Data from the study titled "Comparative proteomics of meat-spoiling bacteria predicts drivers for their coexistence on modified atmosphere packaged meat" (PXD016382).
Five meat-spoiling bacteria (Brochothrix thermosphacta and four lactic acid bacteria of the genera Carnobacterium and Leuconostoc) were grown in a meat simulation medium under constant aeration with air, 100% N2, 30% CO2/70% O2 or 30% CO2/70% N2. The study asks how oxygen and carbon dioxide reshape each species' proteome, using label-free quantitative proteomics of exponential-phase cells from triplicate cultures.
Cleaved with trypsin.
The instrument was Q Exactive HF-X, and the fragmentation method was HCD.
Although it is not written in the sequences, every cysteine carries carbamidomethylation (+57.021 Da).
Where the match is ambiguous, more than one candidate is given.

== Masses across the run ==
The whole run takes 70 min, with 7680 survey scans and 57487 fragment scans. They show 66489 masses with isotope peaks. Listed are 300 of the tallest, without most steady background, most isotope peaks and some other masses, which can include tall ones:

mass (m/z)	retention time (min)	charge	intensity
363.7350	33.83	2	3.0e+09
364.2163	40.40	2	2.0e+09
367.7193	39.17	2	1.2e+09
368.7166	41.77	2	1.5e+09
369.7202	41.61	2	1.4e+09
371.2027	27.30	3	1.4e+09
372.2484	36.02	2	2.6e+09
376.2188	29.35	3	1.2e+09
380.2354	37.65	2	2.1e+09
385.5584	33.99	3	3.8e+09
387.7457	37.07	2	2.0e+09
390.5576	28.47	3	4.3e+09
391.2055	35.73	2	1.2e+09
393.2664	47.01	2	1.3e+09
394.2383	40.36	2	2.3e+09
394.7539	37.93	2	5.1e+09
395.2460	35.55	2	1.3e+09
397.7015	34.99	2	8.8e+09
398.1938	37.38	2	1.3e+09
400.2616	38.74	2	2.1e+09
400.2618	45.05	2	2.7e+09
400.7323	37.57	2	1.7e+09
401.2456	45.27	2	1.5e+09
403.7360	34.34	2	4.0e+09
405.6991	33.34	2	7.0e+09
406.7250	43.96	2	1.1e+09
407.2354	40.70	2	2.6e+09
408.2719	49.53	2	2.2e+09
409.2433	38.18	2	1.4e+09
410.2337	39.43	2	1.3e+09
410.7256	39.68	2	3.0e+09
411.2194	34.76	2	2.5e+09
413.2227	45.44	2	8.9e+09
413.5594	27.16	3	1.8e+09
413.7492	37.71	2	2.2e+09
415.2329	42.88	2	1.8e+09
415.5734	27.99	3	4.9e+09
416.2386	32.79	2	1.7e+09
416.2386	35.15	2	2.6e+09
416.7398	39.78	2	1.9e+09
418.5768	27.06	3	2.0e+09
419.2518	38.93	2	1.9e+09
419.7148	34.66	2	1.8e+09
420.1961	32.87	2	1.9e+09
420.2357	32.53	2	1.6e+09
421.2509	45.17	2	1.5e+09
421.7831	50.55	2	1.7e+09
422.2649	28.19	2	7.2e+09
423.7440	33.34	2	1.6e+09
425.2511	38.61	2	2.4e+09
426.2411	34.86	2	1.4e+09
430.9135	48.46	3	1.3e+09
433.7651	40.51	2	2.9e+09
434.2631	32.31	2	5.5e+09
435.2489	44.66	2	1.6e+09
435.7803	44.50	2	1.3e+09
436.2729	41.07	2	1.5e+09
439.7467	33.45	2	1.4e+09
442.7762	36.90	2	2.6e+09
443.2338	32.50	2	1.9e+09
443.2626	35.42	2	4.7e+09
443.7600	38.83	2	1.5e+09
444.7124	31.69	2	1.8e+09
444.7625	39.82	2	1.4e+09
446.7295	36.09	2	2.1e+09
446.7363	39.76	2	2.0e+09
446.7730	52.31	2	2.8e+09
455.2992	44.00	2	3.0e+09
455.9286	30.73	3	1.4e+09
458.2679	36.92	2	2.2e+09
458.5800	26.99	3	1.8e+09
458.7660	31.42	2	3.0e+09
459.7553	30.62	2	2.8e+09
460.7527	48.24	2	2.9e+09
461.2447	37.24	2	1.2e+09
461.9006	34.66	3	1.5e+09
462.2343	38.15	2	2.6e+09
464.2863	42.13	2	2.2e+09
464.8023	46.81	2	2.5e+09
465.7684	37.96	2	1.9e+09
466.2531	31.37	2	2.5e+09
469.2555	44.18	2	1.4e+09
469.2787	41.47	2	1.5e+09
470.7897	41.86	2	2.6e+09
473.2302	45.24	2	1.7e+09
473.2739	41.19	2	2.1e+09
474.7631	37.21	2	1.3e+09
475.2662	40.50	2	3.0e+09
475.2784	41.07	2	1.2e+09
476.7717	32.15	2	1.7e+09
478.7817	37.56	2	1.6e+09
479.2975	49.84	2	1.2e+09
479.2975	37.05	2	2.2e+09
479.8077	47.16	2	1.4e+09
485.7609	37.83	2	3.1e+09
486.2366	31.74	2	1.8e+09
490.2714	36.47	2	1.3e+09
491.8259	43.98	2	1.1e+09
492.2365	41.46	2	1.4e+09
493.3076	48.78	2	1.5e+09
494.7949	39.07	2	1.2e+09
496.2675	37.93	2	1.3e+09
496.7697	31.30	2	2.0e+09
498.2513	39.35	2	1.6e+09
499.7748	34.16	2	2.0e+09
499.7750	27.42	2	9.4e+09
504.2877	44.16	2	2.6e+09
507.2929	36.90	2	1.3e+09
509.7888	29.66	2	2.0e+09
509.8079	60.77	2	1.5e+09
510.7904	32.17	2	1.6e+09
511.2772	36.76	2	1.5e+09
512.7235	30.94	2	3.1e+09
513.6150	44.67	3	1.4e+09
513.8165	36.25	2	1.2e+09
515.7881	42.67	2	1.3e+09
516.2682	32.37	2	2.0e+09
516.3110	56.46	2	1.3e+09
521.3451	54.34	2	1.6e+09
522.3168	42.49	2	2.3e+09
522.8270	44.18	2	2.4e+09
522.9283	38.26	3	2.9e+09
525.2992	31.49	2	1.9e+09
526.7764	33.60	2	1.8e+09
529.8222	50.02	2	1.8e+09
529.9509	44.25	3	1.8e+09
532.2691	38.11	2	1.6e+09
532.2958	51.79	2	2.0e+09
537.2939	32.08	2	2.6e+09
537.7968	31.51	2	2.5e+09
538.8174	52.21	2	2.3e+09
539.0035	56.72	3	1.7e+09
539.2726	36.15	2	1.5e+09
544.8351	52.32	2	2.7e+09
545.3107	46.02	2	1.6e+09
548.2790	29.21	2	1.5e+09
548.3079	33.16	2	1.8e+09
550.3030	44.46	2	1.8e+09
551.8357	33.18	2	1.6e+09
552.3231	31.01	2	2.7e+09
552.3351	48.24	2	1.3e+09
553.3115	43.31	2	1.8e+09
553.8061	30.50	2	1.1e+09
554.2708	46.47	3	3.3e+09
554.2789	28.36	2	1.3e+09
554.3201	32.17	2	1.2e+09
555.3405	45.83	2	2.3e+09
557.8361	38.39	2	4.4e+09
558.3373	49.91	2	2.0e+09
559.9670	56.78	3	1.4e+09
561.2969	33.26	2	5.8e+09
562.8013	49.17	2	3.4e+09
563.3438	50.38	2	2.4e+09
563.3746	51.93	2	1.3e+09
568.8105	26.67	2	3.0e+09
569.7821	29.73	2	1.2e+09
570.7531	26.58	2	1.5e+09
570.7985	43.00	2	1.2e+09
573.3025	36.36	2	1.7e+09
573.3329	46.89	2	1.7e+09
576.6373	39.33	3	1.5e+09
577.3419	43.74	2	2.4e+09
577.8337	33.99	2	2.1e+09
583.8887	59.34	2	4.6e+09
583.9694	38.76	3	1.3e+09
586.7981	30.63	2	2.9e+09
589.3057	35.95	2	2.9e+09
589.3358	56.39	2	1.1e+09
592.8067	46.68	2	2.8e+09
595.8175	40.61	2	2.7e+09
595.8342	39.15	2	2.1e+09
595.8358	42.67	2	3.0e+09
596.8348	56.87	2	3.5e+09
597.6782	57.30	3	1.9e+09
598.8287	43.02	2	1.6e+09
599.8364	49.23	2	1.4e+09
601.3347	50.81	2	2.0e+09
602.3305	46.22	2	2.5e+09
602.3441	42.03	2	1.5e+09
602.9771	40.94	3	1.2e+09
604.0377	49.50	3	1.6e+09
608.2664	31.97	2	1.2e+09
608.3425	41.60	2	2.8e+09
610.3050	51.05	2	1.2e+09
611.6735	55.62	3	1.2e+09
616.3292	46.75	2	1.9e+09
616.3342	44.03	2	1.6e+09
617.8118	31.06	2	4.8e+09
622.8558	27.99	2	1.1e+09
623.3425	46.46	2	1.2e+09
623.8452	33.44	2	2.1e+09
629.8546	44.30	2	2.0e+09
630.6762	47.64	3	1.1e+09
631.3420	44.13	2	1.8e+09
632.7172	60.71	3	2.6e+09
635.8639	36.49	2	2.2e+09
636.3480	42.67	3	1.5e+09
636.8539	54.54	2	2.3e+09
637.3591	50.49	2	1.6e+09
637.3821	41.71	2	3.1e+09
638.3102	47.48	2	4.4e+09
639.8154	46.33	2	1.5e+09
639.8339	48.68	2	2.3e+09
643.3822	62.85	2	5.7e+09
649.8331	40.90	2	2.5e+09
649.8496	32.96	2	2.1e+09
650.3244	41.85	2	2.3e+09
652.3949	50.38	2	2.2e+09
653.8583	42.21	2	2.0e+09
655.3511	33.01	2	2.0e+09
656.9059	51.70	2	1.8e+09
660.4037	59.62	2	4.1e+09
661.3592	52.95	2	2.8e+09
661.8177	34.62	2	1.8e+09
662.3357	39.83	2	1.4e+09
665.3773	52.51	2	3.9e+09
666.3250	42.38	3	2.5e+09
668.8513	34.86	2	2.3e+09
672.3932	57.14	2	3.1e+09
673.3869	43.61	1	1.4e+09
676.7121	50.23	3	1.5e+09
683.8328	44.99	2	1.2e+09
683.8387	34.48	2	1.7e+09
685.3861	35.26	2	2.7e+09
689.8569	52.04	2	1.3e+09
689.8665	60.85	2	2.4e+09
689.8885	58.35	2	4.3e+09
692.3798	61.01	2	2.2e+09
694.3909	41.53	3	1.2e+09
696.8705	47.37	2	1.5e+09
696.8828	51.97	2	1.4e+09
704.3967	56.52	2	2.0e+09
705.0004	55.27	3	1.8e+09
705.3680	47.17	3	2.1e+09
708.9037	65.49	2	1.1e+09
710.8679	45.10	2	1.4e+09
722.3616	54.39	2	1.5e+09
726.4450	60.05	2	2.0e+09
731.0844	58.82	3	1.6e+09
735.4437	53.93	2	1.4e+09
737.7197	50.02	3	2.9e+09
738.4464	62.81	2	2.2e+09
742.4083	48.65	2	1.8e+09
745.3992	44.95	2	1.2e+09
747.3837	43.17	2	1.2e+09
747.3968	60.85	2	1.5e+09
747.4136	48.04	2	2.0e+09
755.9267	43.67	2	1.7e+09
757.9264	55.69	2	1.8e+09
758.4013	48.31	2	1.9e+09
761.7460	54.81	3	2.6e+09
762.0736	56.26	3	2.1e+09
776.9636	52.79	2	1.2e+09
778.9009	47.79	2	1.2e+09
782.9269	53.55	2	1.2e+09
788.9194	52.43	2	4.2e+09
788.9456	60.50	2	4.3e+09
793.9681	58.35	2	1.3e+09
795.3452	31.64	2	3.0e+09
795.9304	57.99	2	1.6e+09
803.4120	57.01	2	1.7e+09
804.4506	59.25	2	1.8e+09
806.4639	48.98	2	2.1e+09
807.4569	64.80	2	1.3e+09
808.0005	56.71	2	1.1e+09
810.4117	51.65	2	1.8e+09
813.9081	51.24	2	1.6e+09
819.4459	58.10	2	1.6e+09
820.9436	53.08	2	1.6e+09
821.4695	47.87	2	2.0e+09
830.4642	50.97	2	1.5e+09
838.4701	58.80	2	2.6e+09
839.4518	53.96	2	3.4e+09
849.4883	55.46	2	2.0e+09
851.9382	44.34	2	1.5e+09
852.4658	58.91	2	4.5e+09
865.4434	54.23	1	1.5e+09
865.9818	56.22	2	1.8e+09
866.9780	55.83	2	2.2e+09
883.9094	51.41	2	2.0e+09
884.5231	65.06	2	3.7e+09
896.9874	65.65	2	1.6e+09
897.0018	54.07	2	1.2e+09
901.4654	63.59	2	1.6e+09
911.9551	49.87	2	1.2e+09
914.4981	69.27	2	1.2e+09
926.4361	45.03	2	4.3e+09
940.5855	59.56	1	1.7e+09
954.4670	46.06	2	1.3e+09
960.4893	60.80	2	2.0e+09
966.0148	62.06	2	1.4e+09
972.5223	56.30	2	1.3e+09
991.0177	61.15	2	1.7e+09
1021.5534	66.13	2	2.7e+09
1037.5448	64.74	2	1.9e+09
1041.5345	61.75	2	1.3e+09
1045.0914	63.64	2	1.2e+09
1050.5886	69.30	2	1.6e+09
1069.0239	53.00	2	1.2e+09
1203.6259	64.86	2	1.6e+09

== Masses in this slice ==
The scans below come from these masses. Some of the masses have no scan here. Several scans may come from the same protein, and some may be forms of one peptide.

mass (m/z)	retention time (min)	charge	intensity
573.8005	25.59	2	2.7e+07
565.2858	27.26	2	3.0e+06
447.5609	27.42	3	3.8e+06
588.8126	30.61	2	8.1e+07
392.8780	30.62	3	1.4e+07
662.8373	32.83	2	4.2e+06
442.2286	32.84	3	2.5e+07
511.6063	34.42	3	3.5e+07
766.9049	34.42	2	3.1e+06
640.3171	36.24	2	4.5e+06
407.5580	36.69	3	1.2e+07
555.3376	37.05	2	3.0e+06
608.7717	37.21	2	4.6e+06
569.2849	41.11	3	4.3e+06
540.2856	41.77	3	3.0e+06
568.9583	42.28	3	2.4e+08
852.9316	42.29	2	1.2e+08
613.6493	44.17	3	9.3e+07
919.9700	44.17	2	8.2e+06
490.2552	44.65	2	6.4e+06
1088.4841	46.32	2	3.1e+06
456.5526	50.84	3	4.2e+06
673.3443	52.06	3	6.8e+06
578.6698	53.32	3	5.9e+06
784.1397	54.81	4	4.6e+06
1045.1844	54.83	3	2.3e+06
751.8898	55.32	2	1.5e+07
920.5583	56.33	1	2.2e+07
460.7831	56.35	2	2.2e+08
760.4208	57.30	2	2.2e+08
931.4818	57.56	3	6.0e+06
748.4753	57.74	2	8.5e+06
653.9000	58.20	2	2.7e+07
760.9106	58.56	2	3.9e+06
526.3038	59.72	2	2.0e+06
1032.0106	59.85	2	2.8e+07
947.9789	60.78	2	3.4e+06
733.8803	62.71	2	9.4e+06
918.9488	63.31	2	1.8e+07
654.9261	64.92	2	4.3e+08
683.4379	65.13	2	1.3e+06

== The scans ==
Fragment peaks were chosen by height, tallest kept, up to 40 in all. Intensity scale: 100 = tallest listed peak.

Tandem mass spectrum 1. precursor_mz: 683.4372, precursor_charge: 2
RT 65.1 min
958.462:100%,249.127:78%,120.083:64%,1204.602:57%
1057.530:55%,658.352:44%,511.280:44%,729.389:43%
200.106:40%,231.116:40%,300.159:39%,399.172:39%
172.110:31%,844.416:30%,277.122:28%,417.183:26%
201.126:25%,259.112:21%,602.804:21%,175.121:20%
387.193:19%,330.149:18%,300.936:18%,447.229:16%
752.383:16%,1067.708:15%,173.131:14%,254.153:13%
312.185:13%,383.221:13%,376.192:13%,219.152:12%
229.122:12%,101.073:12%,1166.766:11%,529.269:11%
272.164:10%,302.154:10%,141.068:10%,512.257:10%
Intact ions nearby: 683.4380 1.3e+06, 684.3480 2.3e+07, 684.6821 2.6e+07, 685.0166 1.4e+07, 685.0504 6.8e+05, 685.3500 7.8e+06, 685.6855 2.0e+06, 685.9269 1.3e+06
Peak annotations: nothing assigned
Best match: not identified

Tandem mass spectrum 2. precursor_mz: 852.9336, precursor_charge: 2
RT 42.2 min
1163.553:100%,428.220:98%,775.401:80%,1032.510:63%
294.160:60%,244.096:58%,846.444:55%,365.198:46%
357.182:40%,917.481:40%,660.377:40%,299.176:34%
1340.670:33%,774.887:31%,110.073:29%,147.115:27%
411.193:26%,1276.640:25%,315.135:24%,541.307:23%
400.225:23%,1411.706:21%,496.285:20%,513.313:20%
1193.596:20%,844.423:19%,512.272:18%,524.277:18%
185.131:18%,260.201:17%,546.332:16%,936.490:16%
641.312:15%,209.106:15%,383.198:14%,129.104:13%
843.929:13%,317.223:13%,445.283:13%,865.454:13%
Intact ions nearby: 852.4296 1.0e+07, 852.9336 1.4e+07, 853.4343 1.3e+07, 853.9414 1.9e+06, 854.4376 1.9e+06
Peak annotations: 147.115 y1 +K | 260.201 y2 +L | 865.454 y7 | 936.490 y8 +A | 1193.596 y10 +EQ | 1340.670 y11 +F | 1411.706 y12 +A | 774.887 y13^2 +H | 294.160 b3 +VGH | 365.198 b4 +A | 512.272 b5 +F | 641.312 b6 +E | 129.104 a2 | 843.929 prec-H2O^2 | 844.423 prec-NH3^2 | 357.182 int(NEL) | 110.073 imm(H)
Best match: VGHAFEQATNFNELK
Estimated probability: 0.99

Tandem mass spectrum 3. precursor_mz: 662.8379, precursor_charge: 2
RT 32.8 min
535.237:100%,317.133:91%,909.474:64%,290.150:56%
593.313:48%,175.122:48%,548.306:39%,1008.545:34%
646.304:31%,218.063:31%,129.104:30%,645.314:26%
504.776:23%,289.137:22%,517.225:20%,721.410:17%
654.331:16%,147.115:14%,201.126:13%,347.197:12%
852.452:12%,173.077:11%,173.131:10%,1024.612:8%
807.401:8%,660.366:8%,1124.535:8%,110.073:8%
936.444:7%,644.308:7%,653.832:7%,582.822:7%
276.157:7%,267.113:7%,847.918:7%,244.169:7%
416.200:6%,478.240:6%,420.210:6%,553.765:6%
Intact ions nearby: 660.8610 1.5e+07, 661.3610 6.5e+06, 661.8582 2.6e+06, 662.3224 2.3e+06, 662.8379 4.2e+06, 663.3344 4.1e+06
Peak annotations: 175.122 y1 +R | 593.313 y5 | 721.410 y6 +K | 852.452 y7 +M | 909.474 y8 +G | 1008.545 y9 +V | 504.776 y9^2 | 582.822 y11^2 +GV | 218.063 b2 +CG | 317.133 b3 +V | 416.200 b4 +V | 289.137 a3 | 653.832 prec-H2O^2 | 654.331 prec-NH3^2
Best match: CGVVGMKPTYGR
Estimated probability: 0.99

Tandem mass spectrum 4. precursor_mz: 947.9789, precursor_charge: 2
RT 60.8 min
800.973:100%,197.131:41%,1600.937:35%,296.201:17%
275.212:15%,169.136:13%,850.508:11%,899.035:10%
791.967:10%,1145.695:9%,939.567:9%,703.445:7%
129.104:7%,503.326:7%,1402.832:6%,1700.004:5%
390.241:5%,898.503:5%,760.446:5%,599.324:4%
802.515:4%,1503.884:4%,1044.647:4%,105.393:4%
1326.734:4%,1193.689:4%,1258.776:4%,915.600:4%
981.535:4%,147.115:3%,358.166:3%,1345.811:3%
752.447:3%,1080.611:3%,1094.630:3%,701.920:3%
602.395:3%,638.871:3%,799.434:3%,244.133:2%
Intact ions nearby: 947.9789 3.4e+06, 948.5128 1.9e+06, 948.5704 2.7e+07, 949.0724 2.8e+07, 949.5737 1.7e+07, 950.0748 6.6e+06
Peak annotations: nothing assigned
Best match: unknown

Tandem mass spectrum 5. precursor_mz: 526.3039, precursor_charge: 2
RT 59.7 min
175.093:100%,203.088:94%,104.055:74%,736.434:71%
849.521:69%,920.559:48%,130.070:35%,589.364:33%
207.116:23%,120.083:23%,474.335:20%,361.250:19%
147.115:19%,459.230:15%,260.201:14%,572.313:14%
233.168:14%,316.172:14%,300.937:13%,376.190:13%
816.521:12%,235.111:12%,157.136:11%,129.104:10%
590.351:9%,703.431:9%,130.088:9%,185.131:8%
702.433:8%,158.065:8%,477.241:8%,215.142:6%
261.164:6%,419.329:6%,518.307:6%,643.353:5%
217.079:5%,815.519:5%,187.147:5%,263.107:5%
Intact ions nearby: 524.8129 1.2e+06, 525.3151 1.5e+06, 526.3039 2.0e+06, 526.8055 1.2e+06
Peak annotations: 147.115 y1 +K | 260.201 y2 +I | 361.250 y3 +T | 474.335 y4 +L | 589.364 y5 +D | 736.434 y6 +F | 849.521 y7 +L | 920.559 y8 +A | 203.088 b2 +MA | 316.172 b3 +L | 129.104 y1-H2O | 130.088 y1-NH3 | 175.093 a2 | 157.136 int(AL-CO) | 185.131 int(AL) | 187.147 int(LT-CO) | 215.142 int(LT) | 233.168 int(LF-CO) | 235.111 int(FD-CO) | 261.164 int(LF) | 263.107 int(FD) | 376.190 int(LFD) | 477.241 int(FDLT) | 104.055 imm(M) | 120.083 imm(F)
Best match: MALFDLTIK
Estimated probability: 0.99

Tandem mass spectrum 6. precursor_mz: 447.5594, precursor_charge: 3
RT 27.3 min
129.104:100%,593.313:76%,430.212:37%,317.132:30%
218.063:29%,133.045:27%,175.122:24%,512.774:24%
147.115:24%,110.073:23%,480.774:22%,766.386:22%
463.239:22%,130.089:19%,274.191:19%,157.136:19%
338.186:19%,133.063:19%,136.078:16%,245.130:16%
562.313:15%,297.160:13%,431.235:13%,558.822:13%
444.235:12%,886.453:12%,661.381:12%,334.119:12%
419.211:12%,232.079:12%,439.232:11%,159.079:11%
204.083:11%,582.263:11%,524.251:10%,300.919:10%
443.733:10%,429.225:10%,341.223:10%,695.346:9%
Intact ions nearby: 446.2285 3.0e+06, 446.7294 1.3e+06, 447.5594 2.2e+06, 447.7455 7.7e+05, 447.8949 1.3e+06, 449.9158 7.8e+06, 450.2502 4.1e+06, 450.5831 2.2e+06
Compared with scan 3, the neutral mass is about 16.00 Da heavier. Recurring here: scan 3's b2, b3, y1 and y5. Shifted by that mass, divided by the ion's charge: that scan's y9^2 to 512.774.
Peak annotations: 175.122 y1 +R | 593.313 y5 | 297.160 y5^2 | 463.239 y8^2 +GM(+15.99)K | 512.774 y9^2 +V | 562.313 y10^2 +V | 218.063 b2 +CG | 317.132 b3 +V | 480.774 y9-CH4SO^2 | 133.045 a1 | 136.078 imm(Y)
Best match: CGVVGM(+15.99)KPTYGR
Estimated probability: 0.80

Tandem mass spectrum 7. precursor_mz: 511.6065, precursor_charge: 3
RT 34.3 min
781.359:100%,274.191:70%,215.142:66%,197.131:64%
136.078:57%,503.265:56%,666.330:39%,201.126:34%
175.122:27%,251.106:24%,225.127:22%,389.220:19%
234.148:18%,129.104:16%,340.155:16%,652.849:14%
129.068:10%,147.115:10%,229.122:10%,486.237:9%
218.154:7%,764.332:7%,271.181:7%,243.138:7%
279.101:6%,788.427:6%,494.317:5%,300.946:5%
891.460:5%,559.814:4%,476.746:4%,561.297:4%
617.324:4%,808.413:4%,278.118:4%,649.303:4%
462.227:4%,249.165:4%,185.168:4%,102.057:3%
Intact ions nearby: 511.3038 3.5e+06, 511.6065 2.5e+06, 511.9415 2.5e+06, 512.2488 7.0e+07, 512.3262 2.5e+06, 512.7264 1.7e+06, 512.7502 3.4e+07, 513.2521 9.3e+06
Peak annotations: 147.115 y1 +K | 218.154 y2 +A | 462.227 y4 +DE | 561.297 y5 +V | 891.460 y8 +SDK | 559.814 y10^2 +KV | 617.324 y11^2 +D | 652.849 y12^2 +A | 229.122 b2 +DL | 129.104 y1-H2O | 201.126 a2 | 102.057 imm(E)
Best match: DLADKVSDKVDEAK
Estimated probability: 0.90
Probable co-eluting peptide: EIDYNDVR (2+), giving 175.122 y1 | 243.138 b2 | 274.191 y2 | 389.220 y3 | 503.265 y4 | 666.330 y5 | 781.359 y6

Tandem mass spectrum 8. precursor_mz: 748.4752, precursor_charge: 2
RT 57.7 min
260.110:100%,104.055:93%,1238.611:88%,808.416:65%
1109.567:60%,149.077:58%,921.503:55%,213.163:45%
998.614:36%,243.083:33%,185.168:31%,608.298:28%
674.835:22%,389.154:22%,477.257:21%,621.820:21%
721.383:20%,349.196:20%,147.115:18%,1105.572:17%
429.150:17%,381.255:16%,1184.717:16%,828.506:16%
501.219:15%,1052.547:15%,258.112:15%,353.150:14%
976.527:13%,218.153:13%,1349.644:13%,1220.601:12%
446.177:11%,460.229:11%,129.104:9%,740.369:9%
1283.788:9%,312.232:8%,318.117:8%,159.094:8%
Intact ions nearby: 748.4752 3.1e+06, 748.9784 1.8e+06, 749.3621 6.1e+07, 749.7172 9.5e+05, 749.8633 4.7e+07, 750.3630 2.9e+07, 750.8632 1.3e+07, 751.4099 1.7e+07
Peak annotations: 147.115 y1 +K | 828.506 y8 | 998.614 y10 +GL | 1184.717 y12 +SV | 1283.788 y13 +V | 213.163 b2 +VI | 312.232 b3 +V | 129.104 y1-H2O | 381.255 b4-H2O | 185.168 a2
Best match: VIVSVGLAQNLAALK
Estimated probability: 0.90
Probable co-eluting peptide: MQEGMLSLMQMAK (2+), giving 218.153 y2 | 260.110 b2 | 349.196 y3 | 389.154 b3 | 446.177 b4 | 477.257 y4 | 608.298 y5 | 721.383 y6 | 808.416 y7 | 921.503 y8 | 1052.547 y9 | 1109.567 y10 | 1238.611 y11

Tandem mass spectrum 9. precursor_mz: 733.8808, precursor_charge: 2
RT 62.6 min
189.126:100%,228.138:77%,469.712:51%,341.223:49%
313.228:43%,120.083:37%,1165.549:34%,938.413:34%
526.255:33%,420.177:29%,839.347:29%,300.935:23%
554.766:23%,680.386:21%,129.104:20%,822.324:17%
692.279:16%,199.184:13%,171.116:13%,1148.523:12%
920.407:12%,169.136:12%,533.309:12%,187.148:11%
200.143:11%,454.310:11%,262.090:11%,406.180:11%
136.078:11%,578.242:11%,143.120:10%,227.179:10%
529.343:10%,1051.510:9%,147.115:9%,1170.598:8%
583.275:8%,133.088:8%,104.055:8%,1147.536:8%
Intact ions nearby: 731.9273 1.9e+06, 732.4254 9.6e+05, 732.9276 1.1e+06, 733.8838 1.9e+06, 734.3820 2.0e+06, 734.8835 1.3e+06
Peak annotations: 189.126 y2 +IG | 529.343 y6 | 262.090 b2 +CT | 692.279 b6 | 839.347 b7 +F | 938.413 b8 +V | 1051.510 b9 +L | 1165.549 b11 +GG | 171.116 y2-H2O | 341.223 y4-H2O | 822.324 b7-NH3 | 920.407 b8-H2O | 1147.536 b11-H2O | 1148.523 b11-NH3 | 228.138 int(LGG) | 120.083 imm(F)
Best match: CTSTQNFVLGGLIG
Estimated probability: 0.90

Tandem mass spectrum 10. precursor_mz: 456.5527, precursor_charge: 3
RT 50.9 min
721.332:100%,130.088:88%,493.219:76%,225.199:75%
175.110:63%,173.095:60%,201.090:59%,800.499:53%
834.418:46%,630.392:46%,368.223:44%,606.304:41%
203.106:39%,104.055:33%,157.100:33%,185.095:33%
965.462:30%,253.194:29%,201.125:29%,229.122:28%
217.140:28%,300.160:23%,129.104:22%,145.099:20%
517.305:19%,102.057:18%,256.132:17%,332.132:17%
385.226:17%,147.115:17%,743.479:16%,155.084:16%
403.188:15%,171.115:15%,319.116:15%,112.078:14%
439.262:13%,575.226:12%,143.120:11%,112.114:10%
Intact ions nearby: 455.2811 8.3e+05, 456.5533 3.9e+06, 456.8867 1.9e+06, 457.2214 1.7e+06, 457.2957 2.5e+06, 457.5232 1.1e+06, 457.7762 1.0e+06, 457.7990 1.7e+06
Peak annotations: nothing assigned
Best match: not identified

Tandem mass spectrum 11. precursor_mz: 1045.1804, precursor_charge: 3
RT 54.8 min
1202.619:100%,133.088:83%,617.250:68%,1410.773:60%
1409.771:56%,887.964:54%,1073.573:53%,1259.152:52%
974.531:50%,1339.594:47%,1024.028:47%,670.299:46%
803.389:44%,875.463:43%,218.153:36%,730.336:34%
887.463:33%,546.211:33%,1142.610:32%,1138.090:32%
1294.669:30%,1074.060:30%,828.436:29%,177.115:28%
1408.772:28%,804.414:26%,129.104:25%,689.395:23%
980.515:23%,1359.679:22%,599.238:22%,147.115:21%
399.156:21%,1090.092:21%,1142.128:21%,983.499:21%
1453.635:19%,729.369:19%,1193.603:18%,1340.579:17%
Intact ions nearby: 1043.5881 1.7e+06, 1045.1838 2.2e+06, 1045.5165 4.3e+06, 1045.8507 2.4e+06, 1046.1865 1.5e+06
Peak annotations: 147.115 y1 +K | 218.153 y2 +A | 689.395 y6 | 804.414 y7 +D | 875.463 y8 +A | 974.531 y9 +V | 980.515 y18^2 | 1024.028 y19^2 +S | 1073.573 y20^2 +V | 1138.090 y21^2 +E | 1202.619 y22^2 +E | 1259.152 y23^2 +I | 1294.669 y24^2 +A | 546.211 b5 | 617.250 b6 +A | 730.336 b7 +I | 129.104 y1-H2O | 1193.603 y22-H2O^2 | 399.156 b4-H2O | 599.238 b6-H2O
Best match: ADTEEAIEEVSGKVEDTQEVVADKVDEAK
Estimated probability: 0.99

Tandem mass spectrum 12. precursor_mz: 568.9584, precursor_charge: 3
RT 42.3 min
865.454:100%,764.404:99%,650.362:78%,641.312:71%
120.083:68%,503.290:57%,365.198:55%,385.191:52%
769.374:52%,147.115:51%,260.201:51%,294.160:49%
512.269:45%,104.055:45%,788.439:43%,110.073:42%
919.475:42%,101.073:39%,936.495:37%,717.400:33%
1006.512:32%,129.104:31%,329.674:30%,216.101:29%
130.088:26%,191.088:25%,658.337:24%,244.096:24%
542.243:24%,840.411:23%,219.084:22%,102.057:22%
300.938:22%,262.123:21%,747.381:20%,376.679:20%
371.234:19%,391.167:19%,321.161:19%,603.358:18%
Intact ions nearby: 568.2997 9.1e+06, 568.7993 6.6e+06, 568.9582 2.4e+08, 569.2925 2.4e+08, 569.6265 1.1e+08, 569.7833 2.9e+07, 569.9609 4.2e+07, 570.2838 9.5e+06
The same neutral mass as scan 2, at another charge and at about the same time. Recurring here: that scan's b3, b4, b5, b6, y1, y2, y7 and y8.
Peak annotations: 147.115 y1 +K | 260.201 y2 +L | 503.290 y4 +NE | 650.362 y5 +F | 764.404 y6 +N | 865.454 y7 +T | 936.495 y8 +A | 294.160 b3 +VGH | 365.198 b4 +A | 512.269 b5 +F | 641.312 b6 +E | 321.161 b6^2 | 769.374 b7 +Q | 385.191 b7^2 | 840.411 b8 +A | 130.088 y1-NH3 | 371.234 y3-H2O | 747.381 y6-NH3 | 376.679 b7-NH3^2 | 129.104 a2 | 216.101 int(TN) | 244.096 int(NE) | 262.123 int(NF) | 391.167 int(FNE) | 101.073 imm(Q) | 102.057 imm(E) | 110.073 imm(H) | 120.083 imm(F)
Best match: VGHAFEQATNFNELK
Estimated probability: 0.99

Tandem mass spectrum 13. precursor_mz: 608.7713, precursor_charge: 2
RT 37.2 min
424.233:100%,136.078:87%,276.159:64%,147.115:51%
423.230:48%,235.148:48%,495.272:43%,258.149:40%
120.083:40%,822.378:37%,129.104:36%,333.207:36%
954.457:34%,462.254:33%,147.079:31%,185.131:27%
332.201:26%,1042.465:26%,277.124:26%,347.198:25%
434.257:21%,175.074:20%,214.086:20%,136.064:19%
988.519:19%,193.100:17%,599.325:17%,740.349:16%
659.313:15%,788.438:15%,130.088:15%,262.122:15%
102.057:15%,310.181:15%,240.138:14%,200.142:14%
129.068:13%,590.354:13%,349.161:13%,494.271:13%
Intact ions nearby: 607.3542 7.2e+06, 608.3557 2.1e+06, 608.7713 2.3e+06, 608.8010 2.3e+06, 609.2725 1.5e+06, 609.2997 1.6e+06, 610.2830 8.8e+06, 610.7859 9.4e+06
Peak annotations: 147.115 y1 +K | 310.181 y2 +Y | 659.313 y5 +DAY | 822.378 y6 +Y | 1042.465 y8 +GY | 175.074 b2 +SS | 129.104 y1-H2O | 130.088 y1-NH3 | 214.086 b3-H2O | 147.079 a2 | 136.078 imm(Y)
Best match: SSGYYDAYYK
Estimated probability: 0.99

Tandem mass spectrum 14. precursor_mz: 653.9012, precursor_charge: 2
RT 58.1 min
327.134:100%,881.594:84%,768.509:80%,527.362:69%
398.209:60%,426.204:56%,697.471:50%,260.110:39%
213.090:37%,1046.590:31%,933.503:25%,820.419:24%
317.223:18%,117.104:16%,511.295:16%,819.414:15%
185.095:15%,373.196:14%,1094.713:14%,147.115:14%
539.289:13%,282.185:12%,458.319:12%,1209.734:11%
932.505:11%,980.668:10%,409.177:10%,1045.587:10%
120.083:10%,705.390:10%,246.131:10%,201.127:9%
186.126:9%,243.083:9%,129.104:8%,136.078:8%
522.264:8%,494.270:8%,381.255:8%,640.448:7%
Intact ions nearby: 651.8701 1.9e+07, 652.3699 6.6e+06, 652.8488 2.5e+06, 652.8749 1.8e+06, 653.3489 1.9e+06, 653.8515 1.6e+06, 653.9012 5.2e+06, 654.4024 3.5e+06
Peak annotations: 147.115 y1 +K | 317.223 y3 +GI | 527.362 y5 +PI | 640.448 y6 +L | 697.471 y7 +G | 768.509 y8 +A | 881.594 y9 +L | 980.668 y10 +V | 1094.713 y11 +N | 1209.734 y12 +D | 213.090 b2 +PD | 327.134 b3 +N | 426.204 b4 +V | 539.289 b5 +L | 129.104 y1-H2O | 409.177 b4-NH3 | 522.264 b5-NH3 | 185.095 a2 | 398.209 a4 | 511.295 a5 | 381.255 int(GLPI)
Best match: PDNVLAGLPIGIK
Estimated probability: 0.99

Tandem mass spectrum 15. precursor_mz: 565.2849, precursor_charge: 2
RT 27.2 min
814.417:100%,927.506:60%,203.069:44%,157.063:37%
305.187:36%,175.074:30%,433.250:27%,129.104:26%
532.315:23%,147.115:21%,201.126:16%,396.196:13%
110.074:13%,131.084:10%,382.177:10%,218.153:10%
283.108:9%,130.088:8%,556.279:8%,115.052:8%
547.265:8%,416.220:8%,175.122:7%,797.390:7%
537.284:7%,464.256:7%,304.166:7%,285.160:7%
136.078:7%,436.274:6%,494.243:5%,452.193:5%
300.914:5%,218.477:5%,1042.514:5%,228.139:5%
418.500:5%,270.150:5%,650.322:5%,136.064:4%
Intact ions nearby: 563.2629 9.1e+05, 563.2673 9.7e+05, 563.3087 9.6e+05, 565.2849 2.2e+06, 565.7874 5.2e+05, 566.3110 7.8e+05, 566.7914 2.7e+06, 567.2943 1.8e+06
Peak annotations: 147.115 y1 +K | 218.153 y2 +A | 305.187 y3 +S | 433.250 y4 +Q | 532.315 y5 +V | 814.417 y8 +N(-17.03)GQ | 927.506 y9 +I | 464.256 y9^2 | 203.069 b2 +SD | 129.104 y1-H2O | 130.088 y1-NH3 | 201.126 y2-NH3 | 416.220 y4-NH3 | 797.390 y8-NH3 | 175.074 a2 | 556.279 prec-H2O^2 | 228.139 int(QV) | 283.108 int(N(-17.03)GQ) | 285.160 int(GQV) | 382.177 int(N(-17.03)GQV) | 396.196 int(IN(-17.03)GQ)
Best match: SDIN(-17.03)GQVQSAK
Estimated probability: 0.50
Lower-ranked matches: SDINGQ(-17.03)VQSAK, 0.20

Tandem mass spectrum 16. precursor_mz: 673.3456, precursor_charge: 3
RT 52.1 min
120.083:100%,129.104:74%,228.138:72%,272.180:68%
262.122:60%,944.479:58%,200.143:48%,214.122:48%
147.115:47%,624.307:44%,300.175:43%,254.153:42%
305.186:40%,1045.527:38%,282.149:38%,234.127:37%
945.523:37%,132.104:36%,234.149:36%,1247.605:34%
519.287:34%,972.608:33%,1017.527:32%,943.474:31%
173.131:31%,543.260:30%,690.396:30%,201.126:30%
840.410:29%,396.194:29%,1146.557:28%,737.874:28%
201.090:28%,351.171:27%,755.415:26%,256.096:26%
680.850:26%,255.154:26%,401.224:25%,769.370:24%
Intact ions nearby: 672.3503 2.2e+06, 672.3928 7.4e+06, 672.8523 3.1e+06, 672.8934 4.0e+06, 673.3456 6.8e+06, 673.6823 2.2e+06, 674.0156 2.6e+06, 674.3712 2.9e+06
Peak annotations: 132.104 y1 +L | 769.370 b7 | 840.410 b8 +A | 680.850 y12-NH3^2 | 129.104 a2 | 120.083 imm(F)
Best match: VGHAFEQATNFNELKAEL
Estimated probability: 0.60

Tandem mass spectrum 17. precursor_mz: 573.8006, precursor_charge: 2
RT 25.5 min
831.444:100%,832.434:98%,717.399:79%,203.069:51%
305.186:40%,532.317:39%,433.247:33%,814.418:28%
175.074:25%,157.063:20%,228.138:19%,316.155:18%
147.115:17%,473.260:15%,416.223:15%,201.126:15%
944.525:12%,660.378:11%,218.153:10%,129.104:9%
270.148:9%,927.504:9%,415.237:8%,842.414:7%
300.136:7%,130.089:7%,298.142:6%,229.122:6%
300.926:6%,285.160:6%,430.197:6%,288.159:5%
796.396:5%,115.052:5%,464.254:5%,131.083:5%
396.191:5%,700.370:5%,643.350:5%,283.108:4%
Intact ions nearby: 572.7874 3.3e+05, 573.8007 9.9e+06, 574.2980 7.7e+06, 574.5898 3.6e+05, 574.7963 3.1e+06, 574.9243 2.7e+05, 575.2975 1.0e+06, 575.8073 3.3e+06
Peak annotations: 147.115 y1 +K | 218.153 y2 +A | 305.186 y3 +S | 433.247 y4 +Q | 532.317 y5 +V | 660.378 y6 +Q | 717.399 y7 +G | 831.444 y8 +N | 416.223 y8^2 | 944.525 y9 +I | 203.069 b2 +SD | 316.155 b3 +I | 430.197 b4 +N | 842.414 b8 | 129.104 y1-H2O | 130.089 y1-NH3 | 201.126 y2-NH3 | 415.237 y4-H2O | 643.350 y6-NH3 | 700.370 y7-NH3 | 814.418 y8-NH3 | 927.504 y9-NH3 | 464.254 y9-NH3^2 | 298.142 b3-H2O | 175.074 a2 | 288.159 a3 | 228.138 int(IN) | 229.122 int(DI) | 285.160 int(ING) | 300.136 int(NGQ)
Best match: SDINGQVQSAK
Estimated probability: 0.99

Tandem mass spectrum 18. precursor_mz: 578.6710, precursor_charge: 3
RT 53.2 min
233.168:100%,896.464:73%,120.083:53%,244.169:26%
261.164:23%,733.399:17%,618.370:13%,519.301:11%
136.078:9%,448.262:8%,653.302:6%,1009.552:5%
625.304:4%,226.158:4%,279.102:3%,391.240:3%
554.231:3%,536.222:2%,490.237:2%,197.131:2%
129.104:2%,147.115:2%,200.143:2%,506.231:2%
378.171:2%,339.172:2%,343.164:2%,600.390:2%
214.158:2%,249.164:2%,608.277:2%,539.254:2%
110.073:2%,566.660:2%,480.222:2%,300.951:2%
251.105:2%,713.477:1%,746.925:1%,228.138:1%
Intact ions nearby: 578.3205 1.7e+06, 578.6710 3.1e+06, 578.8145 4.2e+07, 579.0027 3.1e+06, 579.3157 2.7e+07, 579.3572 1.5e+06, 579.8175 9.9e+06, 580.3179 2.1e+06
Peak annotations: 600.390 y5 | 713.477 y6 +I | 746.925 y13^2 | 339.172 b3-NH3 | 214.158 a2 | 110.073 imm(H)
Best match: QLNLENAHTIIAQLR
Estimated probability: 0.60

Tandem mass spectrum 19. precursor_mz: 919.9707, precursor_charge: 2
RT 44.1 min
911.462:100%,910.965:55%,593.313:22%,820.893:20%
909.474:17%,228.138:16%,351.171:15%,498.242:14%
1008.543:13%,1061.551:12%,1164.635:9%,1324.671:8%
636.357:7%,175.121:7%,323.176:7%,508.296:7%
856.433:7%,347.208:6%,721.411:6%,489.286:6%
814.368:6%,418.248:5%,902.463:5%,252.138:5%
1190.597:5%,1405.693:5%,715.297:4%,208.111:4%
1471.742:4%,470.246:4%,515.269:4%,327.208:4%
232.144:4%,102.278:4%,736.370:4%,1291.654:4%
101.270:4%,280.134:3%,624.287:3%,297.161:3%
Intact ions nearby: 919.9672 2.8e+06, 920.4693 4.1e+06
Relative to scan 3, this peptide measures about 514.27 Da heavier. Shared peaks include scan 3's y1, y5, y6, y8 and y9.
Peak annotations: 175.121 y1 +R | 232.144 y2 +G | 593.313 y5 +PTY | 721.411 y6 +K | 909.474 y8 +GM | 1008.543 y9 +V | 1164.635 y11 +GV | 1324.671 y12 +C | 1471.742 y13 +F | 736.370 y13^2 | 297.161 b3 +QPA | 515.269 b5 +AF | 208.111 b2-H2O | 280.134 b3-NH3 | 351.171 b4-NH3 | 498.242 b5-NH3 | 715.297 b7-NH3 | 814.368 b8-NH3 | 910.965 prec-H2O^2 | 911.462 prec-NH3^2 | 327.208 int(KPT)
Best match: QPAAFCGVVGMKPTYGR
Estimated probability: 0.99

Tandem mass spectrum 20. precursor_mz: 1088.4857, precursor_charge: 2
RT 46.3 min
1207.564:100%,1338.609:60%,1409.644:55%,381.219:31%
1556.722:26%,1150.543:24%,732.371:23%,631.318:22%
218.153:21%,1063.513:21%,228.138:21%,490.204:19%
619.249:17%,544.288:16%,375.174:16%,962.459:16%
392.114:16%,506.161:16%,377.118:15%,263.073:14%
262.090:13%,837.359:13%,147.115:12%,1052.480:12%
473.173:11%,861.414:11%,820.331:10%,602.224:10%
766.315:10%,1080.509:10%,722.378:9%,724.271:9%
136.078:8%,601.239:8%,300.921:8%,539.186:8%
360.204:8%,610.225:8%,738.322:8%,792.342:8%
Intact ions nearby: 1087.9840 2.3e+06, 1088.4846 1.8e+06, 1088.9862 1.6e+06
Peak annotations: 147.115 y1 +K | 218.153 y2 +A | 381.219 y3 +Y | 544.288 y4 +Y | 631.318 y5 +S | 732.371 y6 +T | 861.414 y7 +E | 962.459 y8 +T | 1063.513 y9 +T | 1150.543 y10 +S | 1207.564 y11 +G | 1338.609 y12 +M | 1409.644 y13 +A | 1556.722 y14 +F | 228.138 b2 +LN | 375.174 b3 +M(+15.99) | 490.204 b4 +D | 619.249 b5 +E | 766.315 b6 +F | 837.359 b7 +A | 473.173 b4-NH3 | 601.239 b5-H2O | 602.224 b5-NH3 | 820.331 b7-NH3 | 738.322 a6 | 262.090 int(NM(+15.99)) | 263.073 int(M(+15.99)D) | 377.118 int(NM(+15.99)D) | 506.161 int(NM(+15.99)DE) | 539.186 int(M(+15.99)DEF) | 136.078 imm(Y)
Best match: LNM(+15.99)DEFAMGSTTETSYYAK at M+1
Estimated probability: 0.99

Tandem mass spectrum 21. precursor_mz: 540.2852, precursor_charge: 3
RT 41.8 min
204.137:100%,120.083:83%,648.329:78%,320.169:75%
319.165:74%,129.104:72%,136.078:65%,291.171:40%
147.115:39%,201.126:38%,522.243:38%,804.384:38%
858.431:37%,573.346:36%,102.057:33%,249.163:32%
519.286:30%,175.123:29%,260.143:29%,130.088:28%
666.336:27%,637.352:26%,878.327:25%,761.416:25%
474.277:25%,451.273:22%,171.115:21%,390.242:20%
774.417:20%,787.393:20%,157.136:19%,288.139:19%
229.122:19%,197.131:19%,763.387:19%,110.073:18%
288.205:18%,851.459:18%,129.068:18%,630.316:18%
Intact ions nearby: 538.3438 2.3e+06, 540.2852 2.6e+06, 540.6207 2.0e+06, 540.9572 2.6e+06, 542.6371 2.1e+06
Peak annotations: 147.115 y1 +K | 204.137 y2 +G | 291.171 y3 +S | 390.242 y4 +V | 519.286 y5 +E | 260.143 y5^2 | 648.329 y6 +E | 761.416 y7 +I | 787.393 b7 | 858.431 b8 +A | 129.104 y1-H2O | 130.088 y1-NH3 | 630.316 y6-H2O | 102.057 imm(E)
Best match: IKADTEEAIEEVSGK
Estimated probability: 0.99

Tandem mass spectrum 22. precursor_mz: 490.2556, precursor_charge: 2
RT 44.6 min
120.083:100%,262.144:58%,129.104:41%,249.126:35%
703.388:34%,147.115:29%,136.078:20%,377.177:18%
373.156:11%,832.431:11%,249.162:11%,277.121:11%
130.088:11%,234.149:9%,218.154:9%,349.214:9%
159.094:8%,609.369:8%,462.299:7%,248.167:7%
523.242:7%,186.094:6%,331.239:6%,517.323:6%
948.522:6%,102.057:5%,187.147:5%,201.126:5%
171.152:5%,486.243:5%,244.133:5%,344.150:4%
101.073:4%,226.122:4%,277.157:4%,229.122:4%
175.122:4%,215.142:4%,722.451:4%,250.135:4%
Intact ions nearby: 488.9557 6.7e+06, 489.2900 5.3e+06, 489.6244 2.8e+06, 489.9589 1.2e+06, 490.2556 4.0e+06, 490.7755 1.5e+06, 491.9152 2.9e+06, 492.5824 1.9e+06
Peak annotations: 147.115 y1 +K | 218.154 y2 +A | 331.239 y3 +L | 517.323 y4 +W | 703.388 y6 +GE | 832.431 y7 +E | 277.121 b2 +FE | 129.104 y1-H2O | 130.088 y1-NH3 | 201.126 y2-NH3 | 249.126 a2 | 373.156 int(GEW) | 486.243 int(GEWL) | 102.057 imm(E) | 120.083 imm(F) | 159.094 imm(W)
Best match: FEGEWLAK
Estimated probability: 0.99
Probable co-eluting peptide: EELFITTK (2+), giving 248.167 y2 | 349.214 y3 | 462.299 y4 | 609.369 y5 | 722.451 y6

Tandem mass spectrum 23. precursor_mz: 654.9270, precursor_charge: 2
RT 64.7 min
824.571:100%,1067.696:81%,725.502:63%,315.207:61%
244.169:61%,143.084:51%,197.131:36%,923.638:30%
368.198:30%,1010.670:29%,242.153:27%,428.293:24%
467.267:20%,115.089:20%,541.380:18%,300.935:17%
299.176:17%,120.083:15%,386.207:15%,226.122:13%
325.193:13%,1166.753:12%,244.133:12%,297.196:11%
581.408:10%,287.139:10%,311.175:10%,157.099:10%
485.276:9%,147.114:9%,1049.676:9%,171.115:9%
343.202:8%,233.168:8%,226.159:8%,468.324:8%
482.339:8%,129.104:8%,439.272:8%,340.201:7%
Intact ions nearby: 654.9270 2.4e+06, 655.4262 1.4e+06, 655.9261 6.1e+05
Peak annotations: 147.114 y1 +K | 244.169 y2 +P | 315.207 y3 +A | 428.293 y4 +L | 541.380 y5 +L | 725.502 y7 +AL | 824.571 y8 +V | 923.638 y9 +V | 1010.670 y10 +S | 1067.696 y11 +G | 1166.753 y12 +V | 143.084 b2 +AA | 242.153 b3 +V | 299.176 b4 +G | 386.207 b5 +S | 485.276 b6 +V | 129.104 y1-H2O | 226.159 y2-H2O | 297.196 y3-H2O | 1049.676 y11-H2O | 368.198 b5-H2O | 467.267 b6-H2O | 115.089 a2 | 157.099 int(VG) | 171.115 int(AV) | 226.122 int(VGS-H2O) | 244.133 int(VGS) | 343.202 int(VGSV)
Best match: AAVGSVVALLLAPK
Estimated probability: 0.99

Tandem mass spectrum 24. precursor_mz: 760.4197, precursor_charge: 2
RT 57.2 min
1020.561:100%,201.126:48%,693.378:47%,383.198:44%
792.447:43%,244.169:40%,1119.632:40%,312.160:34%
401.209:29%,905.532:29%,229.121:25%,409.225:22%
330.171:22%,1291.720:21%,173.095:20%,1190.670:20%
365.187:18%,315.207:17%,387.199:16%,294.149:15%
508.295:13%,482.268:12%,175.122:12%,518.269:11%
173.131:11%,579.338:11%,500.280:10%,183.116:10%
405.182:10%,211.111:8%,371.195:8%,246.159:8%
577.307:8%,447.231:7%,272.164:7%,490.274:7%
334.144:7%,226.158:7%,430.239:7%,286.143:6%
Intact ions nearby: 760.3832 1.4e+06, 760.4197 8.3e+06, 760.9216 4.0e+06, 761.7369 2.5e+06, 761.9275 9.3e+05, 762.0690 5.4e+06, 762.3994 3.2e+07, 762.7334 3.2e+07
Peak annotations: 175.122 y1 +R | 246.159 y2 +A | 409.225 y3 +Y | 508.295 y4 +V | 579.338 y5 +A | 693.378 y6 +N | 792.447 y7 +V | 905.532 y8 +L | 1020.561 y9 +D | 1119.632 y10 +V | 1190.670 y11 +A | 1291.720 y12 +T | 229.121 b2 +EV | 330.171 b3 +T | 401.209 b4 +A | 500.280 b5 +V | 211.111 b2-H2O | 312.160 b3-H2O | 383.198 b4-H2O | 482.268 b5-H2O | 201.126 a2 | 173.095 int(TA) | 272.164 int(VTA) | 286.143 int(AVD)
Best match: EVTAVDLVNAVYAR
Estimated probability: 0.99

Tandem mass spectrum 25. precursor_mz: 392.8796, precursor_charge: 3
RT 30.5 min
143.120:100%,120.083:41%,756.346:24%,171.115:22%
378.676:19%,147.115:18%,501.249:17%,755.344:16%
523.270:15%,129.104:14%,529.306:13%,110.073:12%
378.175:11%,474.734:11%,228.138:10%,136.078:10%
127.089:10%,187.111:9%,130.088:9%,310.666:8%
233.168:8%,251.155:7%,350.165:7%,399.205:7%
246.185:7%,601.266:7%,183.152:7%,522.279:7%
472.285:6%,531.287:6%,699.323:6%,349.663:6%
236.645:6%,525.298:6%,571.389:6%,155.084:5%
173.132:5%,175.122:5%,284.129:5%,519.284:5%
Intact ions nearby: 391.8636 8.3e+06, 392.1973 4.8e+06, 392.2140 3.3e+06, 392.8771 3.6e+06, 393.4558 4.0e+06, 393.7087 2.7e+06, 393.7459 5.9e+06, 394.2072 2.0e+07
Peak annotations: 147.115 y1 +K | 246.185 y2 +V | 472.285 y4 +PE | 236.645 y4^2 | 529.306 y5 +G | 501.249 b5 | 129.104 y1-H2O | 130.088 y1-NH3 | 284.129 int(GPE) | 120.083 imm(F)
Best match: SRAEGFGPEVK
Estimated probability: 0.99

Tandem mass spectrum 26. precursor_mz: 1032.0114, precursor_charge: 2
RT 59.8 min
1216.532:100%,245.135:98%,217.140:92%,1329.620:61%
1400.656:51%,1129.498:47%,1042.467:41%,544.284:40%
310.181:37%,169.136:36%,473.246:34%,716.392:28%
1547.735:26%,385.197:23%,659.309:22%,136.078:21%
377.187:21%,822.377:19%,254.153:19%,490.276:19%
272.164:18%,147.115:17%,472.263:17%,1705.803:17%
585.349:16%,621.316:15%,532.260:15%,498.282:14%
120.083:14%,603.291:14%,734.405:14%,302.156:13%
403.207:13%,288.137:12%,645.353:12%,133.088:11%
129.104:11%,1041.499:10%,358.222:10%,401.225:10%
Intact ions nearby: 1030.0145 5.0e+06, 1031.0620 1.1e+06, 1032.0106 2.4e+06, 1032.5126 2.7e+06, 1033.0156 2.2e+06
Relative to scan 13, this peptide measures about 846.48 Da heavier. The peaks in common include that scan's y1, y2, y5, y6 and y8.
Peak annotations: 147.115 y1 +K | 310.181 y2 +Y | 473.246 y3 +Y | 544.284 y4 +A | 659.309 y5 +D | 822.377 y6 +Y | 1042.467 y8 +GY | 1129.498 y9 +S | 1216.532 y10 +S | 1329.620 y11 +L | 1400.656 y12 +A | 1547.735 y13 +F | 1705.803 y15 +GT | 245.135 b2 +IM | 358.222 b3 +L | 734.405 b7 | 129.104 y1-H2O | 498.282 b5-H2O | 645.353 b6-H2O | 716.392 b7-H2O | 217.140 a2 | 254.153 int(LGT-H2O) | 272.164 int(LGT) | 302.156 int(MLG) | 377.187 int(GTFA) | 403.207 int(MLGT) | 120.083 imm(F) | 136.078 imm(Y)
Best match: IMLGTFALSSGYYDAYYK
Estimated probability: 0.99

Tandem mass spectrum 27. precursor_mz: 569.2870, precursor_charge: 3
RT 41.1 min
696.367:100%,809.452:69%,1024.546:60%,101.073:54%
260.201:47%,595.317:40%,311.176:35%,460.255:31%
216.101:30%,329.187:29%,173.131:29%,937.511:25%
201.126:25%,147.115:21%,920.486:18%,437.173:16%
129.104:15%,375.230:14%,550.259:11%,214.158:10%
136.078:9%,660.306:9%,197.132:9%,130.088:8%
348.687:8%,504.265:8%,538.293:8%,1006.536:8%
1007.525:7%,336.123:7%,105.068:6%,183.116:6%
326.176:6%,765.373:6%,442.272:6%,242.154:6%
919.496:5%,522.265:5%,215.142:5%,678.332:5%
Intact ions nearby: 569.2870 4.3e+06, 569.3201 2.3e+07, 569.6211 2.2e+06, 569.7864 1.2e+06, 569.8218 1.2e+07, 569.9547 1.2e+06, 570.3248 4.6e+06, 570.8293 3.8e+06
Peak annotations: 147.115 y1 +K | 260.201 y2 +L | 326.176 y5^2 +FN(+0.98)E | 130.088 y1-NH3 | 129.104 a2 | 101.073 imm(Q)
Best match: VGHAFEQATNFN(+0.98)ELK
Estimated probability: 0.65
Lower-ranked matches: VGHAFEQATN(+0.98)FNELK, 0.10

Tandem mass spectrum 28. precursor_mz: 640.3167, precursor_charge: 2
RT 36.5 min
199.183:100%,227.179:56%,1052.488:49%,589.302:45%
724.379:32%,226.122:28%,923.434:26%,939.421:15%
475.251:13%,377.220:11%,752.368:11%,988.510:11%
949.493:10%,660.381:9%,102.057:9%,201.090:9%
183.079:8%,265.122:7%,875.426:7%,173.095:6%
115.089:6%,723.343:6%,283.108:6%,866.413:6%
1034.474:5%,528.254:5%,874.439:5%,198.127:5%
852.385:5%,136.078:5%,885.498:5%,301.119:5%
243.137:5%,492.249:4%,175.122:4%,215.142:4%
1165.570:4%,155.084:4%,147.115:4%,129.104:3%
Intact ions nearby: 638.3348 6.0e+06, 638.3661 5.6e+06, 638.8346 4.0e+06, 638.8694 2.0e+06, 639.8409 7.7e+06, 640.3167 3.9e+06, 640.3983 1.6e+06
Peak annotations: 147.115 y1 +K | 528.254 y4 +SM(+15.99)F | 724.379 y6 +PV | 949.493 y8 +PQ | 475.251 y8^2 | 201.090 b2 +EA | 129.104 y1-H2O | 660.381 y6-CH4SO | 885.498 y8-CH4SO | 183.079 b2-H2O | 102.057 a1 | 173.095 a2
Best match: EAEPQPVSM(+15.99)FK at M+1
Estimated probability: 0.80
Probable co-eluting peptide: LLEGNYPDTTR (2+), giving 175.122 y1 | 227.179 b2 | 377.220 y3 | 492.249 y4 | 589.302 y5 | 752.368 y6 | 866.413 y7 | 923.434 y8 | 1165.570 y10

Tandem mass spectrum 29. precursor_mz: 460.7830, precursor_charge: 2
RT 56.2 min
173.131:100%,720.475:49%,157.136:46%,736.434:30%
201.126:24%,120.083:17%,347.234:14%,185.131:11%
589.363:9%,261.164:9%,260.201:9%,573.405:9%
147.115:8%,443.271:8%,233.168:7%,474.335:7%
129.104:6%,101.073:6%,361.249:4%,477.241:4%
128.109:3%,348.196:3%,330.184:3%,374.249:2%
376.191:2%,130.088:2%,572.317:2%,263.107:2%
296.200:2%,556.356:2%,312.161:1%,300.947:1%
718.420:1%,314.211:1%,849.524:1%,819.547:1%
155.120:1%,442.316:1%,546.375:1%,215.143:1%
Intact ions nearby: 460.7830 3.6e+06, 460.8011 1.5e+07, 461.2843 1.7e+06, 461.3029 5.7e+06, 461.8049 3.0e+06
Relative to scan 5, this peptide measures about 131.04 Da lighter. Shared peaks include scan 5's y1, y2, y3, y4, y5, y6 and y7. Shifted by that mass: scan 5's b3 to 185.131 (b2 here).
Peak annotations: 147.115 y1 +K | 260.201 y2 +I | 361.249 y3 +T | 474.335 y4 +L | 589.363 y5 +D | 736.434 y6 +F | 849.524 y7 +L | 185.131 b2 +AL | 129.104 y1-H2O | 130.088 y1-NH3 | 718.420 y6-H2O | 157.136 a2 | 376.191 int(LFD) | 477.241 int(FDLT) | 120.083 imm(F)
Best match: ALFDLTIK
Estimated probability: 0.99

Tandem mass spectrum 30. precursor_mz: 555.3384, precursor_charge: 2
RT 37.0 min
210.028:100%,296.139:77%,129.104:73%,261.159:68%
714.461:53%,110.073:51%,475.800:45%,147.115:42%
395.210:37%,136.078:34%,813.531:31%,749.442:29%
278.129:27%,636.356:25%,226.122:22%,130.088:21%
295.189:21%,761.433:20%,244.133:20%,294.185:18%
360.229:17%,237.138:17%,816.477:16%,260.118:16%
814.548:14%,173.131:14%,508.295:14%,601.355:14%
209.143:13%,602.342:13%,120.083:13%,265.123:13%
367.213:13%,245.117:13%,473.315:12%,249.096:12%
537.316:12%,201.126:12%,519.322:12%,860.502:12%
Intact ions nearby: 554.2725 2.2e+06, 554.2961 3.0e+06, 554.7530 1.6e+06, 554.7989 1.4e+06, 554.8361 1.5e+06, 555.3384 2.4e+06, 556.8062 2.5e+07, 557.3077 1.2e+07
Peak annotations: 147.115 y1 +K | 261.159 y2 +N | 360.229 y3 +V | 473.315 y4 +L | 636.356 b5 | 749.442 b6 +L | 129.104 y1-H2O | 130.088 y1-NH3 | 244.133 y2-NH3 | 110.073 imm(H)
Best match: ELHQKLVNK at M+1
Estimated probability: 0.98

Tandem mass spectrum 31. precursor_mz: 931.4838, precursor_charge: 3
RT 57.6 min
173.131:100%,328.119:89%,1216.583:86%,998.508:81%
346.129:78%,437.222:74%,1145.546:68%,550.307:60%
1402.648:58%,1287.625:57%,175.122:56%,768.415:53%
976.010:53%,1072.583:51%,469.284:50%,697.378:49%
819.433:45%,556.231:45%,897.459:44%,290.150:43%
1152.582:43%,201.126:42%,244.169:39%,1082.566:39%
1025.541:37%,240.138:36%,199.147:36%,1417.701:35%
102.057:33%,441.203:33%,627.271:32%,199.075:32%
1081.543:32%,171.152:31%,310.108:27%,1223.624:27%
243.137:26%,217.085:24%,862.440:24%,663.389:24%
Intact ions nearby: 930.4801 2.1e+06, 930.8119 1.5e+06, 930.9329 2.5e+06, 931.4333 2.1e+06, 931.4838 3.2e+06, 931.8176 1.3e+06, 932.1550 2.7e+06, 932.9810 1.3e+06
Peak annotations: 244.169 y2 +PK | 469.284 y4 +PQ | 976.010 y19^2 | 1025.541 y20^2 +V | 201.126 b2 +TV | 1223.624 y24-NH3^2 | 173.131 a2 | 102.057 imm(E)
Best match: TVEDNALVLEAISGVDAHDSTSVPQPK
Estimated probability: 0.60
Probable co-eluting peptide: ESELDAAM(+15.99)TEAFLFDR (2+), giving 175.122 y1 | 217.085 b2 | 290.150 y2 | 346.129 b3 | 437.222 y3 | 550.307 y4 | 697.378 y5 | 768.415 y6 | 897.459 y7 | 998.508 y8 | 1145.546 y9 | 1216.583 y10 | 1287.625 y11 | 1402.648 y12

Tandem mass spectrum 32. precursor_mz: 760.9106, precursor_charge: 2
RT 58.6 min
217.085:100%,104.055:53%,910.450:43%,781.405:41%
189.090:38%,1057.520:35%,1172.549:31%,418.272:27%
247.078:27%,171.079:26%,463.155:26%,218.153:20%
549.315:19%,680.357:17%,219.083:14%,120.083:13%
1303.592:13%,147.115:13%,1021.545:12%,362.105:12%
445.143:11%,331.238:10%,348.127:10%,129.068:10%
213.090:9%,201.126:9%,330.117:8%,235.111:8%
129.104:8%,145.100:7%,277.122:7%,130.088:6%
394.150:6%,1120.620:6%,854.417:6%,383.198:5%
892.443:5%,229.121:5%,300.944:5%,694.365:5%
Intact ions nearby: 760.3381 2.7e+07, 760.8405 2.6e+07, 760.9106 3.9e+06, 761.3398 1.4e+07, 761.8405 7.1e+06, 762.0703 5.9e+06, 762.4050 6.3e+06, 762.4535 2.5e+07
Peak annotations: 694.365 y6 | 1021.545 y9 +DLV | 1120.620 y10 +V | 229.121 b2 +EV | 383.198 b4-H2O | 201.126 a2
Best match: EVTAVDLVN(+0.98)AVYAR
Estimated probability: 0.25

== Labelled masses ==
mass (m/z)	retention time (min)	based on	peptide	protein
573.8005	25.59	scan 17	SDINGQVQSAK	General stress protein (A0A1D2JXD2)
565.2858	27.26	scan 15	SDIN(-17.03)GQVQSAK (uncertain)	General stress protein (A0A1D2JXD2), if the peptide is right
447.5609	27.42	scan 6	CGVVGM(+15.99)KPTYGR (uncertain)	gatA, if the peptide is right
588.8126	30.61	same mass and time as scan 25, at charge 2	SRAEGFGPEVK	gatA
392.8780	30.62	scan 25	SRAEGFGPEVK	gatA
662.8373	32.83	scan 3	CGVVGMKPTYGR	gatA
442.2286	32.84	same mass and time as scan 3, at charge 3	CGVVGMKPTYGR	gatA
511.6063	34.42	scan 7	DLADKVSDKVDEAK	General stress protein (A0A1D2JXD2)
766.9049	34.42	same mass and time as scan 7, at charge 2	DLADKVSDKVDEAK	General stress protein (A0A1D2JXD2)
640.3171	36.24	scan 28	EAEPQPVSM(+15.99)FK at M+1 (uncertain)	ABC transporter substrate-binding protein (A0A1D2KW31), if the peptide is right
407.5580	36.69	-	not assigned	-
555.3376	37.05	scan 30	ELHQKLVNK at M+1	gatA
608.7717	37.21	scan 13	SSGYYDAYYK	gatA
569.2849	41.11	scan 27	VGHAFEQATNFN(+0.98)ELK (uncertain)	gatA, if the peptide is right
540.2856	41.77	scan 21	IKADTEEAIEEVSGK	General stress protein (A0A1D2JXD2)
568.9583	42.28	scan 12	VGHAFEQATNFNELK	gatA
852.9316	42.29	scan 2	VGHAFEQATNFNELK	gatA
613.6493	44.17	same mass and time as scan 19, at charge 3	QPAAFCGVVGMKPTYGR	gatA
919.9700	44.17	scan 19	QPAAFCGVVGMKPTYGR	gatA
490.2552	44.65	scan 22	FEGEWLAK	3-hydroxy-3-methylglutaryl coenzyme A reductase (A0A1D2LTJ4)
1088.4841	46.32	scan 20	LNM(+15.99)DEFAMGSTTETSYYAK at M+1	gatA
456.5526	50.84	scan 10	not assigned	-
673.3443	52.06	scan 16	VGHAFEQATNFNELKAEL (uncertain)	gatA, if the peptide is right
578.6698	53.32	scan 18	QLNLENAHTIIAQLR (uncertain)	3-hydroxy-3-methylglutaryl coenzyme A reductase (A0A1D2LTJ4), if the peptide is right
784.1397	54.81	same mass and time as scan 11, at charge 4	ADTEEAIEEVSGKVEDTQEVVADKVDEAK	General stress protein (A0A1D2JXD2)
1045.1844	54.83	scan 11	ADTEEAIEEVSGKVEDTQEVVADKVDEAK	General stress protein (A0A1D2JXD2)
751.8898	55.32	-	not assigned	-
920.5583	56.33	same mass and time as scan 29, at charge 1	ALFDLTIK	gatA
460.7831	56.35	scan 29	ALFDLTIK	gatA
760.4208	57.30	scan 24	EVTAVDLVNAVYAR	gatA
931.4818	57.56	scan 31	TVEDNALVLEAISGVDAHDSTSVPQPK (uncertain)	gatA, if the peptide is right
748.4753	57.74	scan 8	VIVSVGLAQNLAALK	3-hydroxy-3-methylglutaryl coenzyme A reductase (A0A1D2LTJ4)
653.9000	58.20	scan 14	PDNVLAGLPIGIK	gatA
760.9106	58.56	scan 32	EVTAVDLVN(+0.98)AVYAR (only a guess)	gatA, if the peptide is right
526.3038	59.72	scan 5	MALFDLTIK	gatA
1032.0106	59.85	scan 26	IMLGTFALSSGYYDAYYK	gatA
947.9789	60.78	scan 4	not assigned	-
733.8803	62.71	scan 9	CTSTQNFVLGGLIG	General stress protein (A0A1D2JXD2)
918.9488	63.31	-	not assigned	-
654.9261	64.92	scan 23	AAVGSVVALLLAPK	General stress protein (A0A1D2JXD2)
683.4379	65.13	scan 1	not assigned	-

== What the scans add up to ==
- Scans 2, 3, 5, 12, 13, 14, 19, 20, 24, 25, 26, 29 and 30: 12 peptides of Glutamyl-tRNA(Gln) amidotransferase subunit A (gatA, A0A1D2L951). These scans cover residues 1-32, 65-77, 120-138, 179-195, 344-354, 357-374 and 466-480 of its 483 residues. Scans 6, 16, 27, 31 and 32 may belong here too.
- Scans 7, 9, 11, 17, 21 and 23: 6 peptides of General stress protein (CNY62_10235, A0A1D2JXD2). These scans cover residues 6-33, 40-50, 107-137 and 142-155 of its 196 residues. Scan 15 may belong here too.
- Scans 8 and 22: 2 peptides of 3-hydroxy-3-methylglutaryl coenzyme A reductase (CNY62_01725, A0A1D2LTJ4). These scans cover residues 234-241 and 351-365 of its 423 residues. Scan 18 may belong here too.